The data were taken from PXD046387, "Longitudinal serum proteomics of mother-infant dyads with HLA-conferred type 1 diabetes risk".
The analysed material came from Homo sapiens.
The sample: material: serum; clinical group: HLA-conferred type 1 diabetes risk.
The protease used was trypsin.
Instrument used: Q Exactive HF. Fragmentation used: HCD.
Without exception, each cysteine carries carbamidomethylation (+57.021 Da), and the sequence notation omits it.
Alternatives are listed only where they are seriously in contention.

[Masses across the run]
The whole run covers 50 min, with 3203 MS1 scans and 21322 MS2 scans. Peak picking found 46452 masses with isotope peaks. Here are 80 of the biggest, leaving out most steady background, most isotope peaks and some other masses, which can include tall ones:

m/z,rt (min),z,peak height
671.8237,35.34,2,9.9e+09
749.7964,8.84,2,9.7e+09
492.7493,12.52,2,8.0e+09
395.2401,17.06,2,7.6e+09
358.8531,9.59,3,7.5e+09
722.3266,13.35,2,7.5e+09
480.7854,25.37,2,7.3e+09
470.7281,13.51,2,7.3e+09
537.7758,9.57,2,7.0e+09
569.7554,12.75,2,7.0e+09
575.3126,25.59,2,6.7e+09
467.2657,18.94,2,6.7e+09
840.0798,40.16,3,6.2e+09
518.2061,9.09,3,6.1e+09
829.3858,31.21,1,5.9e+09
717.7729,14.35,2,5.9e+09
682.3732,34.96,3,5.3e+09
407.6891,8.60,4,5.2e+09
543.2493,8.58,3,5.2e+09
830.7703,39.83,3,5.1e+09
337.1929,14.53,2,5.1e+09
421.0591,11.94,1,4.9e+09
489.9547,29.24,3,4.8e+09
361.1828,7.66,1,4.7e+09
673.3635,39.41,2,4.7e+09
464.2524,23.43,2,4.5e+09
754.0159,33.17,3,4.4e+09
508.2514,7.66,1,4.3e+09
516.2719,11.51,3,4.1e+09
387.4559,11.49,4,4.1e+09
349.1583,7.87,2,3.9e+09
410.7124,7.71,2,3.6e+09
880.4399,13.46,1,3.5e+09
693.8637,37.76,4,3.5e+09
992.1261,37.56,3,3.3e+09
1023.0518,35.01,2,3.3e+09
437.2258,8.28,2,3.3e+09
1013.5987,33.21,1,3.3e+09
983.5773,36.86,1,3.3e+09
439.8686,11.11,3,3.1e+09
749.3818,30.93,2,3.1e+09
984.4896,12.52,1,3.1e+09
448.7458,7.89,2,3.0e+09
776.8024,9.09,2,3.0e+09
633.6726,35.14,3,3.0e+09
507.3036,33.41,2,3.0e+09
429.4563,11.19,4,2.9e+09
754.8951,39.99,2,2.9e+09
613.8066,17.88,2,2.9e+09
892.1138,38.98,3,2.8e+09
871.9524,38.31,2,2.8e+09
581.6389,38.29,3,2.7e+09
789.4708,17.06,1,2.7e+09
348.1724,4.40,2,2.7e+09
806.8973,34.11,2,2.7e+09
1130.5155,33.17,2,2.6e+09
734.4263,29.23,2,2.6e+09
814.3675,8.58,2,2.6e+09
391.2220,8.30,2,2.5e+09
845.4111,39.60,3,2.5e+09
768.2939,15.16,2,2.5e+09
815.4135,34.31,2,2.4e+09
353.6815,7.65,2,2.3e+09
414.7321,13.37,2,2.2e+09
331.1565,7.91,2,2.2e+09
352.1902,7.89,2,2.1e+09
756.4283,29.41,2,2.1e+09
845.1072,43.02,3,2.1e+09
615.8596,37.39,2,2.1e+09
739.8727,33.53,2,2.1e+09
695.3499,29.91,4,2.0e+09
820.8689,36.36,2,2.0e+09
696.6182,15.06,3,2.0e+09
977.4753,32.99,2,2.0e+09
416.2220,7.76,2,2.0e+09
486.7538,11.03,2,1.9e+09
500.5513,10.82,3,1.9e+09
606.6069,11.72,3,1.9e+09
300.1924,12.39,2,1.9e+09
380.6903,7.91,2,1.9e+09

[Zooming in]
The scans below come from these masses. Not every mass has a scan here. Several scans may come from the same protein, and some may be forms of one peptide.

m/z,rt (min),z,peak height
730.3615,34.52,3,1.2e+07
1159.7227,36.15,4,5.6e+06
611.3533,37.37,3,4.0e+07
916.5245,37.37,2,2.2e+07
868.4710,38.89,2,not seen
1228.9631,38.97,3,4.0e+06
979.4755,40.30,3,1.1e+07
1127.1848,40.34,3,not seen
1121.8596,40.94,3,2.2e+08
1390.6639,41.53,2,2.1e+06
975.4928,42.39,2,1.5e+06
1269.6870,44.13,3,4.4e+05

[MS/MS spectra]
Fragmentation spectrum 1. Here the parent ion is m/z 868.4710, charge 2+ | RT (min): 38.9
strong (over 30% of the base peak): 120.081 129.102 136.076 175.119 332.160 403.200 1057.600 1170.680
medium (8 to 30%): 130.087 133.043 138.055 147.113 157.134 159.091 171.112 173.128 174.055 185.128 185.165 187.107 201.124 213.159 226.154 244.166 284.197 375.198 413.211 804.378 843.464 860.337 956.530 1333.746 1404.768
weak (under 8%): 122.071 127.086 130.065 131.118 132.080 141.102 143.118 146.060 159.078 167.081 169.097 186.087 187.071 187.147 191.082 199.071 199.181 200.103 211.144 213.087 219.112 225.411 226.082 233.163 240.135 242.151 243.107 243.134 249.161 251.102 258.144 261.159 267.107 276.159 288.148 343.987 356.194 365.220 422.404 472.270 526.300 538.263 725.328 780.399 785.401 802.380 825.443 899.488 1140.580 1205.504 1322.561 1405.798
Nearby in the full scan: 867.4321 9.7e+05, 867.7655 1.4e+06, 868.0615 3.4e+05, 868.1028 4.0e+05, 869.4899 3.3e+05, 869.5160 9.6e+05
Top candidate: LW[+31.9898]AYLTINQLLAER
Conf.: 0.90
Source protein: Inter-alpha-trypsin inhibitor heavy chain H2 (ITIH2, P19823)
Peak identities: [(136.076, "immonium Y"), (159.091, "immonium W"), (175.119, "y1"), (332.160, "b2"), (356.194, "int(INQ)"), (375.198, "y3"), (403.200, "b3"), (780.399, "b6"), (843.464, "y7"), (1057.600, "y9"), (1170.680, "y10"), (1333.746, "y11"), (1404.768, "y12")]

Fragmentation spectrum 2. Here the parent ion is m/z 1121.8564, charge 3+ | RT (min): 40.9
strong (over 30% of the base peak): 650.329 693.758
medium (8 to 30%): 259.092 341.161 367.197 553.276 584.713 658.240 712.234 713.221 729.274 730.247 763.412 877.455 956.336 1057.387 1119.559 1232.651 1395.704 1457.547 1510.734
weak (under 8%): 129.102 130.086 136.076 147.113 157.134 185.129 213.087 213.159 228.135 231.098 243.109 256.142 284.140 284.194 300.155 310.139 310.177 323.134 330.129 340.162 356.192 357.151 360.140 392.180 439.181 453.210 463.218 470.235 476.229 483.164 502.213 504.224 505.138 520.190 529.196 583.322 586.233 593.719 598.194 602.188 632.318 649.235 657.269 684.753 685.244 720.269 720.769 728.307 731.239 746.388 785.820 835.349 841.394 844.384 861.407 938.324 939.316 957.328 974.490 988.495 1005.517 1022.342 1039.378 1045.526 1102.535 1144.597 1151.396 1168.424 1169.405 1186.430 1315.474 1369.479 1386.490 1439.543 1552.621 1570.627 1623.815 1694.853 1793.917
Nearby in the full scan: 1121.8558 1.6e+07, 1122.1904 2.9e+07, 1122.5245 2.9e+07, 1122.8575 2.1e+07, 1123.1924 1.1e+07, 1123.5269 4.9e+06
Top candidate: QPNCDDPETEEAALVAIDYINQNLPWGYK
Conf.: 0.99
Source protein: Alpha-2-HS-glycoprotein (AHSG, P02765)
Peak identities: [(129.102, "y1-H2O"), (130.086, "y1-NH3"), (136.076, "immonium Y"), (147.113, "y1"), (157.134, "int(AL-CO)"), (185.129, "int(AL)"), (213.087, "int(DP)"), (213.159, "int(LV)"), (228.135, "int(IN)"), (231.098, "int(ET)"), (243.109, "int(NQ)"), (256.142, "int(PW-CO)"), (259.092, "int(EE)"), (284.140, "int(PW)"), (284.194, "int(ALV)"), (300.155, "int(AID)"), (310.177, "y2"), (323.134, "b3-NH3"), (330.129, "int(EEA)"), (340.162, "b3"), (341.161, "int(PWG)"), (356.192, "int(INQ)"), (357.151, "int(NQN)"), (360.140, "int(ETE)"), (367.197, "y3"), (392.180, "int(IDY)"), (463.218, "int(AIDY)"), (470.235, "int(INQN)"), (483.164, "b4-NH3"), (504.224, "int(PWGY)"), (505.138, "int(NCDD)"), (553.276, "y4"), (586.233, "int(PETEE)"), (598.194, "b5-NH3"), (602.188, "int(PNCDD)"), (650.329, "y5"), (657.269, "int(PETEEA)"), (712.234, "b6-H2O"), (713.221, "b6-NH3"), (730.247, "b6"), (746.388, "y6-NH3"), (763.412, "y6"), (877.455, "y7"), (938.324, "b8-H2O"), (939.316, "b8-NH3"), (956.336, "b8"), (988.495, "y8-NH3"), (1005.517, "y8"), (1039.378, "b9-H2O"), (1057.387, "b9"), (1102.535, "y9-NH3"), (1119.559, "y9"), (1168.424, "b10-H2O"), (1169.405, "b10-NH3"), (1186.430, "b10"), (1232.651, "y10"), (1315.474, "b11"), (1369.479, "b12-NH3"), (1395.704, "y11"), (1439.543, "b13-H2O"), (1457.547, "b13"), (1510.734, "y12"), (1552.621, "b14-H2O"), (1570.627, "b14"), (1623.815, "y13"), (1694.853, "y14"), (1793.917, "y15")]

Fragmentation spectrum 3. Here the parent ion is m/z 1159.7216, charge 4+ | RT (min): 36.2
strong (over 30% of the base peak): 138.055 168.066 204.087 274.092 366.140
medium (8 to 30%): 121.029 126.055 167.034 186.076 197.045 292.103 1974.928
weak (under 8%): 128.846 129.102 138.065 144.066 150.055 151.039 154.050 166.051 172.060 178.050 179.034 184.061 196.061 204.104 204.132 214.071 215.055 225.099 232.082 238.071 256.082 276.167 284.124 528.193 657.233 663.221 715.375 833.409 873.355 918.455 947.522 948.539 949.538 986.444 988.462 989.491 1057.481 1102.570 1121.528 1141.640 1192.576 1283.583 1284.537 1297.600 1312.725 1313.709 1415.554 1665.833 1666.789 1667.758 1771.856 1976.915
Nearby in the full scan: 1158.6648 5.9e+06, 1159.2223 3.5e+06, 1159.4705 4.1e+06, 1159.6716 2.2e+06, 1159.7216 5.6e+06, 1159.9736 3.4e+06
Top candidate: VCQDCPLLAPLNDTR carrying about 2864 Da of N-glycan of unsettled composition
Conf.: 0.90
Source protein: Alpha-2-HS-glycoprotein (AHSG, P02765)
Peak identities: [(138.055, "HexNAc fragment oxonium"), (144.066, "HexNAc fragment oxonium"), (168.066, "HexNAc-2H2O oxonium"), (186.076, "HexNAc-H2O oxonium"), (204.087, "HexNAc oxonium"), (276.167, "y2"), (366.140, "HexHexNAc oxonium"), (528.193, "Hex2HexNAc oxonium"), (663.221, "b5"), (715.375, "y6"), (873.355, "b7"), (986.444, "b8"), (1057.481, "b9"), (1771.856, "Y0"), (1974.928, "Y1")]

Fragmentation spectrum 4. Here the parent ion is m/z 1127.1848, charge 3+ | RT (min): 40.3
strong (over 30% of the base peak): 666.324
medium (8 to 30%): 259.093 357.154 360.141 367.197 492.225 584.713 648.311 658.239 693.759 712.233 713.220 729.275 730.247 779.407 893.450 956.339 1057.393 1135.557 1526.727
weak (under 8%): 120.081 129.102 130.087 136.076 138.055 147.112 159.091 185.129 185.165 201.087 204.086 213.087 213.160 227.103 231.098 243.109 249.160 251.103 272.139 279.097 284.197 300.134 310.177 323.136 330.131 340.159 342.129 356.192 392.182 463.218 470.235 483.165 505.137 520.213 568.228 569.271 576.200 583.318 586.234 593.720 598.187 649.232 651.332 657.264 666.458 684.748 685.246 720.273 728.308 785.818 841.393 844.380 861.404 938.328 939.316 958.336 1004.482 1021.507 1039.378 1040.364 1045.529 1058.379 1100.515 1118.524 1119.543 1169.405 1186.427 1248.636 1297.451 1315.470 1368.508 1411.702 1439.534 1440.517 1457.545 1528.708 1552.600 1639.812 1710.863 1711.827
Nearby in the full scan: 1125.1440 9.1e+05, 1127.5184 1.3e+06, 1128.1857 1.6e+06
Relative to scan 2, this peptide measures about 15.99 Da heavier. Shared peaks include that scan's b8, b9, b10, b11, b13, y1, y2 and y3. Shifted by that mass: that scan's y4 to 569.271, y5 to 666.324, y6 to 779.407, y7 to 893.450, y8 to 1021.507.
Top candidate: QPNCDDPETEEAALVAIDYINQNLPW[+15.9949]GYK
Conf.: 0.90
Source protein: Alpha-2-HS-glycoprotein (AHSG, P02765)
Peak identities: [(129.102, "y1-H2O"), (130.087, "y1-NH3"), (136.076, "immonium Y"), (147.112, "y1"), (159.091, "immonium W"), (185.129, "int(AL)"), (185.165, "int(LV-CO)"), (201.087, "int(EA)"), (213.087, "int(DP)"), (213.160, "int(LV)"), (227.103, "int(PE)"), (231.098, "int(ET)"), (243.109, "int(NQ)"), (251.103, "int(DY-CO)"), (259.093, "int(EE)"), (272.139, "int(PW[+15.9949]-CO)"), (279.097, "int(DY)"), (284.197, "int(ALV)"), (300.134, "int(PW[+15.9949])"), (310.177, "y2"), (323.136, "b3-NH3"), (330.131, "int(EEA)"), (340.159, "b3"), (342.129, "int(DPE)"), (356.192, "int(INQ)"), (357.154, "int(NQN)"), (360.141, "int(ETE)"), (367.197, "y3"), (392.182, "int(IDY)"), (463.218, "int(AIDY)"), (470.235, "int(INQN)"), (483.165, "b4-NH3"), (505.137, "int(NCDD)"), (569.271, "y4"), (586.234, "int(PETEE)"), (598.187, "b5-NH3"), (666.324, "y5"), (712.233, "b6-H2O"), (713.220, "b6-NH3"), (730.247, "b6"), (779.407, "y6"), (893.450, "y7"), (938.328, "b8-H2O"), (939.316, "b8-NH3"), (956.339, "b8"), (1004.482, "y8-NH3"), (1021.507, "y8"), (1039.378, "b9-H2O"), (1040.364, "b9-NH3"), (1057.393, "b9"), (1118.524, "y9-NH3"), (1135.557, "y9"), (1169.405, "b10-NH3"), (1186.427, "b10"), (1248.636, "y10"), (1297.451, "b11-H2O"), (1315.470, "b11"), (1368.508, "b12-H2O"), (1411.702, "y11"), (1439.534, "b13-H2O"), (1440.517, "b13-NH3"), (1457.545, "b13"), (1526.727, "y12"), (1639.812, "y13"), (1710.863, "y14")]

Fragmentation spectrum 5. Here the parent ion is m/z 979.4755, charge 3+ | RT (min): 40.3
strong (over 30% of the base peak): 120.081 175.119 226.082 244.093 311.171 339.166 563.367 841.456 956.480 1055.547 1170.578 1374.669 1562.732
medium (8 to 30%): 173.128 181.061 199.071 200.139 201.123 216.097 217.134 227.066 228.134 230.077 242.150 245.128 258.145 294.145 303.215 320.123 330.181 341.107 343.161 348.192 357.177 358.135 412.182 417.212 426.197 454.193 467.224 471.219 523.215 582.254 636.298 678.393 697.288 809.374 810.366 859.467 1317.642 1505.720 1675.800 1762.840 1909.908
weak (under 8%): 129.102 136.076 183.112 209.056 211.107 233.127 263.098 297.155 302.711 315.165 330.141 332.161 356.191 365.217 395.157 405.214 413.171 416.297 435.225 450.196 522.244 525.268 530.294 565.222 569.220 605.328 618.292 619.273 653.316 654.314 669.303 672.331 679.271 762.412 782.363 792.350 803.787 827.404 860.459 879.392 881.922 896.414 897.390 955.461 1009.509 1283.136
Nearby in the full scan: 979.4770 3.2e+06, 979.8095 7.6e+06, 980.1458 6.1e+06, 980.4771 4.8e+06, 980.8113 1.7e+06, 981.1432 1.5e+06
Top candidate: ENIQDNISLFSLGMGFDVDYDFLKR
Conf.: 0.99
Source protein: Inter-alpha-trypsin inhibitor heavy chain H2 (ITIH2, P19823)
Peak identities: [(120.081, "immonium F"), (136.076, "immonium Y"), (173.128, "int(IS-CO)"), (175.119, "y1"), (183.112, "int(IS-H2O)"), (200.139, "y3-NH3^2"), (201.123, "int(IS)"), (216.097, "a2"), (226.082, "b2-H2O"), (227.066, "b2-NH3"), (228.134, "int(NI)"), (230.077, "int(DN)"), (242.150, "int(IQ)"), (244.093, "b2"), (258.145, "int(SLG)"), (297.155, "int(NIS-H2O)"), (303.215, "y2"), (315.165, "int(NIS)"), (320.123, "int(GFD)"), (330.181, "int(SLF-H2O)"), (339.166, "b3-H2O"), (343.161, "int(DNI)"), (348.192, "int(SLF)"), (356.191, "int(NIQ)"), (357.177, "b3"), (358.135, "int(QDN)"), (405.214, "int(FSLG)"), (416.297, "y3"), (435.225, "int(SLFS)"), (467.224, "b4-H2O"), (471.219, "int(NIQD)"), (563.367, "y4"), (582.254, "b5-H2O"), (678.393, "y5"), (697.288, "b6-NH3"), (809.374, "b7-H2O"), (810.366, "b7-NH3"), (827.404, "b7"), (841.456, "y6"), (881.922, "y15^2"), (896.414, "b8-H2O"), (897.390, "b8-NH3"), (955.461, "y16^2"), (956.480, "y7"), (1009.509, "b9-H2O"), (1055.547, "y8"), (1170.578, "y9"), (1317.642, "y10"), (1374.669, "b12"), (1505.720, "y12"), (1562.732, "b14"), (1675.800, "y14"), (1762.840, "y15"), (1909.908, "y16")]

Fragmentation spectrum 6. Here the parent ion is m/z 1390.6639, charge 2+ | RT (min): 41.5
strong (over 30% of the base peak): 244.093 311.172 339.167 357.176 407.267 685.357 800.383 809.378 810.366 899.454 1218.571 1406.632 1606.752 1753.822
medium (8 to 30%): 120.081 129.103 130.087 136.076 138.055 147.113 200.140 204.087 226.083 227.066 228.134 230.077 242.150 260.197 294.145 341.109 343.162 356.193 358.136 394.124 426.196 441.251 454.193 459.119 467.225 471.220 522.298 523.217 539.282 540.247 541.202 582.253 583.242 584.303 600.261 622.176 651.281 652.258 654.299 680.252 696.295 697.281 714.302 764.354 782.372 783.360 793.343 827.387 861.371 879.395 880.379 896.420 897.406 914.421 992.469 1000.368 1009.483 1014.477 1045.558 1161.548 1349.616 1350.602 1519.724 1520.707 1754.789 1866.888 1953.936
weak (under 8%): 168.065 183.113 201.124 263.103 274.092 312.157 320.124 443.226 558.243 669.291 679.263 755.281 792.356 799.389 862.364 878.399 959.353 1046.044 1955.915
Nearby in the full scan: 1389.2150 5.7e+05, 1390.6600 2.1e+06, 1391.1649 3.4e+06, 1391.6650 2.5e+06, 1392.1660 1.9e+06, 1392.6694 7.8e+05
Relative to scan 5, the neutral mass is about 156.09 Da lighter. Recurring here: that scan's b2, b3 and b7. Moved by the same mass: scan 5's y4 to 407.267 (y3 here), y5 to 522.298 (y4 here), y6 to 685.357 (y5 here), y7 to 800.383 (y6 here), y8 to 899.454 (y7 here).
Top candidate: ENIQDNISLFSLGMGFDVDYDFLK
Conf.: 0.99
Source protein: Inter-alpha-trypsin inhibitor heavy chain H2 (ITIH2, P19823)
Peak identities: [(120.081, "immonium F"), (129.103, "y1-H2O"), (130.087, "y1-NH3"), (136.076, "immonium Y"), (147.113, "y1"), (183.113, "int(IS-H2O)"), (200.140, "int(NI-CO)"), (201.124, "int(IS)"), (226.083, "b2-H2O"), (227.066, "b2-NH3"), (228.134, "int(NI)"), (230.077, "int(DN)"), (242.150, "int(IQ)"), (244.093, "b2"), (260.197, "y2"), (263.103, "int(FD)"), (320.124, "int(GFD)"), (339.167, "b3-H2O"), (343.162, "int(DNI)"), (356.193, "int(NIQ)"), (357.176, "b3"), (358.136, "int(QDN)"), (394.124, "int(DYD)"), (407.267, "y3"), (467.225, "b4-H2O"), (471.220, "int(NIQD)"), (522.298, "y4"), (582.253, "b5-H2O"), (583.242, "b5-NH3"), (600.261, "b5"), (685.357, "y5"), (696.295, "b6-H2O"), (697.281, "b6-NH3"), (714.302, "b6"), (782.372, "y6-H2O"), (783.360, "y6-NH3"), (800.383, "y6"), (809.378, "b7-H2O"), (810.366, "b7-NH3"), (827.387, "b7"), (896.420, "b8-H2O"), (897.406, "b8-NH3"), (899.454, "y7"), (914.421, "b8"), (1009.483, "b9-H2O"), (1014.477, "y8"), (1161.548, "y9"), (1218.571, "y10"), (1349.616, "y11"), (1406.632, "y12"), (1519.724, "y13"), (1606.752, "y14"), (1753.822, "y15"), (1866.888, "y16"), (1953.936, "y17")]

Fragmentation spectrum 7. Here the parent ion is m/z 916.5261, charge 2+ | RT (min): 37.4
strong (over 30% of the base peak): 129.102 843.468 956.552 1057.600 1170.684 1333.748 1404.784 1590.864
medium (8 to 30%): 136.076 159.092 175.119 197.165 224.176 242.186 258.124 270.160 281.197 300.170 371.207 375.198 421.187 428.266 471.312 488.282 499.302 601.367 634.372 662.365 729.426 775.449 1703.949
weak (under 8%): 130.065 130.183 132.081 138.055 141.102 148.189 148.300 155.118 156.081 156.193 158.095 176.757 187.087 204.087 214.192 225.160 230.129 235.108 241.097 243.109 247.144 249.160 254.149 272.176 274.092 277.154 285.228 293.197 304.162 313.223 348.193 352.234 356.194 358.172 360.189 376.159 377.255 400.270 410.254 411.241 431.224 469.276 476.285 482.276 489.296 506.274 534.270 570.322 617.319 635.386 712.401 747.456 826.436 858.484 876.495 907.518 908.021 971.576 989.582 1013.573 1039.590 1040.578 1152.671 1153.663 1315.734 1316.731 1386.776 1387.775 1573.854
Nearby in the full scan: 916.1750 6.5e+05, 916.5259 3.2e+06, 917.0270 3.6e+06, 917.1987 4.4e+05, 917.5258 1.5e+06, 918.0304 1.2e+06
Compared with scan 1, this peptide measures about 96.11 Da heavier. Shared peaks include that scan's y1, y3, y7, y9, y10, y11 and y12. Moved by the same mass: that scan's b2 to 428.266 (b3 here), b3 to 499.302 (b4 here), b6 to 876.495 (b7 here).
Top candidate: KLWAYLTINQLLAER
Conf.: 0.99
Source protein: Inter-alpha-trypsin inhibitor heavy chain H2 (ITIH2, P19823)
Peak identities: [(136.076, "immonium Y"), (159.092, "immonium W"), (175.119, "y1"), (214.192, "a2"), (224.176, "b2-H2O"), (225.160, "b2-NH3"), (230.129, "int(WA-CO)"), (235.108, "int(AY)"), (242.186, "b2"), (243.109, "int(NQ)"), (249.160, "int(YL-CO)"), (258.124, "int(WA)"), (272.176, "int(LW-CO)"), (277.154, "int(YL)"), (300.170, "int(LW)"), (304.162, "y2"), (348.193, "int(AYL)"), (356.194, "int(INQ)"), (358.172, "y3-NH3"), (371.207, "int(LWA)"), (375.198, "y3"), (400.270, "a3"), (410.254, "b3-H2O"), (411.241, "b3-NH3"), (421.187, "int(WAY)"), (428.266, "b3"), (469.276, "int(INQL)"), (482.276, "b4-NH3"), (488.282, "y4"), (499.302, "b4"), (534.270, "int(LWAY)"), (601.367, "y5"), (634.372, "a5"), (662.365, "b5"), (712.401, "y6-NH3"), (729.426, "y6"), (747.456, "a6"), (775.449, "b6"), (826.436, "y7-NH3"), (843.468, "y7"), (858.484, "b7-H2O"), (876.495, "b7"), (907.518, "precursor-H2O^2"), (908.021, "precursor-H2O^2+i"), (956.552, "y8"), (971.576, "b8-H2O"), (989.582, "b8"), (1039.590, "y9-H2O"), (1040.578, "y9-NH3"), (1057.600, "y9"), (1152.671, "y10-H2O"), (1153.663, "y10-NH3"), (1170.684, "y10"), (1315.734, "y11-H2O"), (1316.731, "y11-NH3"), (1333.748, "y11"), (1386.776, "y12-H2O"), (1387.775, "y12-H2O+i"), (1404.784, "y12"), (1590.864, "y13"), (1703.949, "y14")]

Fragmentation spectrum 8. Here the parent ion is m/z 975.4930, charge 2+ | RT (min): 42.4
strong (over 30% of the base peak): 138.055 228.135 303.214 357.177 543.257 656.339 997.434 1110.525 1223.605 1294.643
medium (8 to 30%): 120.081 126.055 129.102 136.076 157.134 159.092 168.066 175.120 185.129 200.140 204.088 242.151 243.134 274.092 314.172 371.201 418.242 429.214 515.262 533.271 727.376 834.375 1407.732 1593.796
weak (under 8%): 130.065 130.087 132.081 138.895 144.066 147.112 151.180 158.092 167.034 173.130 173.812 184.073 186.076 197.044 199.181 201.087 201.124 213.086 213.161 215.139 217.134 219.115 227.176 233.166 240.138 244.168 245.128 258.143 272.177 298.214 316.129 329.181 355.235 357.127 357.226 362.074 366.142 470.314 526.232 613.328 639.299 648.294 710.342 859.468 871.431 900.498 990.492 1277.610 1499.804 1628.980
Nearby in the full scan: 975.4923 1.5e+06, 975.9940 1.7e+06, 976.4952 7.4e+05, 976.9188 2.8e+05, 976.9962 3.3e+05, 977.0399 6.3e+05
Top candidate: [+43.0058]-ALEWLALIYWDDDKR
Conf.: 0.85
Could also be: other, probability 0.15
Source protein: Immunoglobulin heavy variable 2-5 (IGHV2-5, P01817)
Peak identities: [(136.076, "immonium Y"), (157.134, "int(LA-CO)"), (158.092, "y1-NH3"), (159.092, "immonium W"), (175.120, "y1"), (185.129, "int(LA)"), (199.181, "int(LI-CO)"), (200.140, "a2"), (215.139, "int(LE-CO)"), (227.176, "int(LI)"), (228.135, "b2"), (243.134, "int(LE)"), (298.214, "int(LAL)"), (303.214, "y2"), (316.129, "int(EW)"), (329.181, "a3"), (357.177, "b3"), (418.242, "y3"), (429.214, "int(LEW)"), (515.262, "y4-H2O"), (533.271, "y4"), (543.257, "b4"), (648.294, "y5"), (656.339, "b5"), (727.376, "b6"), (834.375, "y6"), (997.434, "y7"), (1110.525, "y8"), (1223.605, "y9"), (1277.610, "y10-NH3"), (1294.643, "y10"), (1407.732, "y11"), (1593.796, "y12")]

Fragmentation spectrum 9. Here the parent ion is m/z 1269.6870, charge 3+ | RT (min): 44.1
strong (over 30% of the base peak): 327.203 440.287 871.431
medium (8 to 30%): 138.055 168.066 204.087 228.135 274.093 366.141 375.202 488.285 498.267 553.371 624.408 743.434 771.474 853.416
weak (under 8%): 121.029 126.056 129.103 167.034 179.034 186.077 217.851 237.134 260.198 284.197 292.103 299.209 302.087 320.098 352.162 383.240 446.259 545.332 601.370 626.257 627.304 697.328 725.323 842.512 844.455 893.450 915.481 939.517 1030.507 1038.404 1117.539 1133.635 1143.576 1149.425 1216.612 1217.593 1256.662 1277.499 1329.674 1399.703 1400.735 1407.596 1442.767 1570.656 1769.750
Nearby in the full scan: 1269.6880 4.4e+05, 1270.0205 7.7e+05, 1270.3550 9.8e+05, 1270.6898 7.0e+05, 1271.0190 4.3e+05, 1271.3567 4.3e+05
Top candidate: [+43.0058]-AIFILNEANNLGLLDPNSVSLIILVSDGDPTVGELK
Conf.: 0.40
Could also be: other, probability 0.60
Source protein: Inter-alpha-trypsin inhibitor heavy chain H2 (ITIH2, P19823), if the peptide is right
Peak identities: [(129.103, "y1-H2O"), (228.135, "b2"), (260.198, "y2"), (375.202, "b3"), (446.259, "y4"), (488.285, "b4"), (545.332, "y5"), (601.370, "b5"), (743.434, "y7"), (844.455, "b7"), (915.481, "b8"), (1030.507, "y10"), (1117.539, "y11"), (1143.576, "b10"), (1216.612, "y12"), (1256.662, "b11"), (1329.674, "y13"), (1442.767, "y14")]

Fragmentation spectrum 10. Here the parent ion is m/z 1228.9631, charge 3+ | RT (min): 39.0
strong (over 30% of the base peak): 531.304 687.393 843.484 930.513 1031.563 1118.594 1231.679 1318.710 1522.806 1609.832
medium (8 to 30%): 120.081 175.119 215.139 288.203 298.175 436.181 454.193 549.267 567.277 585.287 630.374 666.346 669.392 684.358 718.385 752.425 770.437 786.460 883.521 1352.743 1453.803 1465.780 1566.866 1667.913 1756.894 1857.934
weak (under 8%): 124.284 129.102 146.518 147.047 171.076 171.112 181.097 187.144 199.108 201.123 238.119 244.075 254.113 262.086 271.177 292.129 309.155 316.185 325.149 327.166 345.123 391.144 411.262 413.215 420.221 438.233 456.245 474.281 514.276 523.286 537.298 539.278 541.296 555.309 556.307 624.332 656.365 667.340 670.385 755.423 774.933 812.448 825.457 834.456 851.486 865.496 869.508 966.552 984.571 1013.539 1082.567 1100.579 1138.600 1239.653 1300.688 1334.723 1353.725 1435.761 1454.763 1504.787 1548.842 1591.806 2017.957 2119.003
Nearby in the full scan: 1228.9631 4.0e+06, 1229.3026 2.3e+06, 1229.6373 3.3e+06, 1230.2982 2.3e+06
Top candidate: ESGPTLVKPTQTLTLTCTFSGFSLSTSGVGVGWIR
Conf.: 0.90
Source protein: Immunoglobulin heavy variable 2-5 (IGHV2-5, P01817)
Peak identities: [(120.081, "immonium F"), (171.112, "int(PT-CO)"), (175.119, "y1"), (181.097, "int(PT-H2O)"), (187.144, "int(TL-CO)"), (199.108, "int(PT)"), (201.123, "int(SL)"), (215.139, "int(TL)"), (244.075, "int(TC-H2O)"), (262.086, "int(TC)"), (271.177, "y2-NH3"), (288.203, "y2"), (292.129, "int(FSG)"), (298.175, "int(TLT-H2O)"), (309.155, "int(PTQ-H2O)"), (316.185, "int(TLT)"), (327.166, "int(PTQ)"), (411.262, "int(PTLV)"), (454.193, "b5-H2O"), (474.281, "y3"), (514.276, "y4-NH3"), (531.304, "y4"), (541.296, "int(PTQTL)"), (567.277, "b6-H2O"), (585.287, "b6"), (630.374, "y5"), (656.365, "a7"), (666.346, "b7-H2O"), (684.358, "b7"), (687.393, "y6"), (718.385, "b14-H2O^2"), (774.933, "b15-H2O^2"), (786.460, "y7"), (812.448, "b8"), (825.457, "b16-H2O^2"), (834.456, "b16^2"), (843.484, "y8"), (930.513, "y9"), (1013.539, "y10-H2O"), (1031.563, "y10"), (1100.579, "y11-H2O"), (1118.594, "y11"), (1138.600, "b11"), (1231.679, "y12"), (1239.653, "b12"), (1300.688, "y13-H2O"), (1318.710, "y13"), (1334.723, "b13-H2O"), (1352.743, "b13"), (1435.761, "b14-H2O"), (1453.803, "b14"), (1465.780, "y14"), (1504.787, "y15-H2O"), (1522.806, "y15"), (1548.842, "b15-H2O"), (1566.866, "b15"), (1591.806, "y16-H2O"), (1609.832, "y16"), (1667.913, "b16"), (1756.894, "y17"), (1857.934, "y18"), (2017.957, "y19"), (2119.003, "y20")]

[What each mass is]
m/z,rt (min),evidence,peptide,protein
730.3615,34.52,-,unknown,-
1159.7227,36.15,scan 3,VCQDCPLLAPLNDTR carrying about 2864 Da of N-glycan of unsettled composition,AHSG
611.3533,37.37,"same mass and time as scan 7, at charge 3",KLWAYLTINQLLAER,ITIH2
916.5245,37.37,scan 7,KLWAYLTINQLLAER,ITIH2
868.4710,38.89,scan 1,LW[+31.9898]AYLTINQLLAER,ITIH2
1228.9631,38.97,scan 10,ESGPTLVKPTQTLTLTCTFSGFSLSTSGVGVGWIR,IGHV2-5
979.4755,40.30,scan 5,ENIQDNISLFSLGMGFDVDYDFLKR,ITIH2
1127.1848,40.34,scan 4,QPNCDDPETEEAALVAIDYINQNLPW[+15.9949]GYK,AHSG
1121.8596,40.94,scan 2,QPNCDDPETEEAALVAIDYINQNLPWGYK,AHSG
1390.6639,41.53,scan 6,ENIQDNISLFSLGMGFDVDYDFLK,ITIH2
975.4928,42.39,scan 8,[+43.0058]-ALEWLALIYWDDDKR,IGHV2-5
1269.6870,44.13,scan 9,[+43.0058]-AIFILNEANNLGLLDPNSVSLIILVSDGDPTVGELK (only a guess),"ITIH2, if the peptide is right"

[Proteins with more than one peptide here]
- Scans 1, 5, 6 and 7: 4 peptides of Inter-alpha-trypsin inhibitor heavy chain H2 (ITIH2, P19823). These scans cover residues 440-464 and 582-596 of its 946 residues. Scan 9 may belong here too.
- Scans 2, 3 and 4: 2 peptides of Alpha-2-HS-glycoprotein (AHSG, P02765). These scans cover residues 29-57 and 145-159 of its 367 residues.
- Scans 8 and 10: 2 peptides of Immunoglobulin heavy variable 2-5 (IGHV2-5, P01817). These scans cover residues 25-59 and 65-79 of its 119 residues.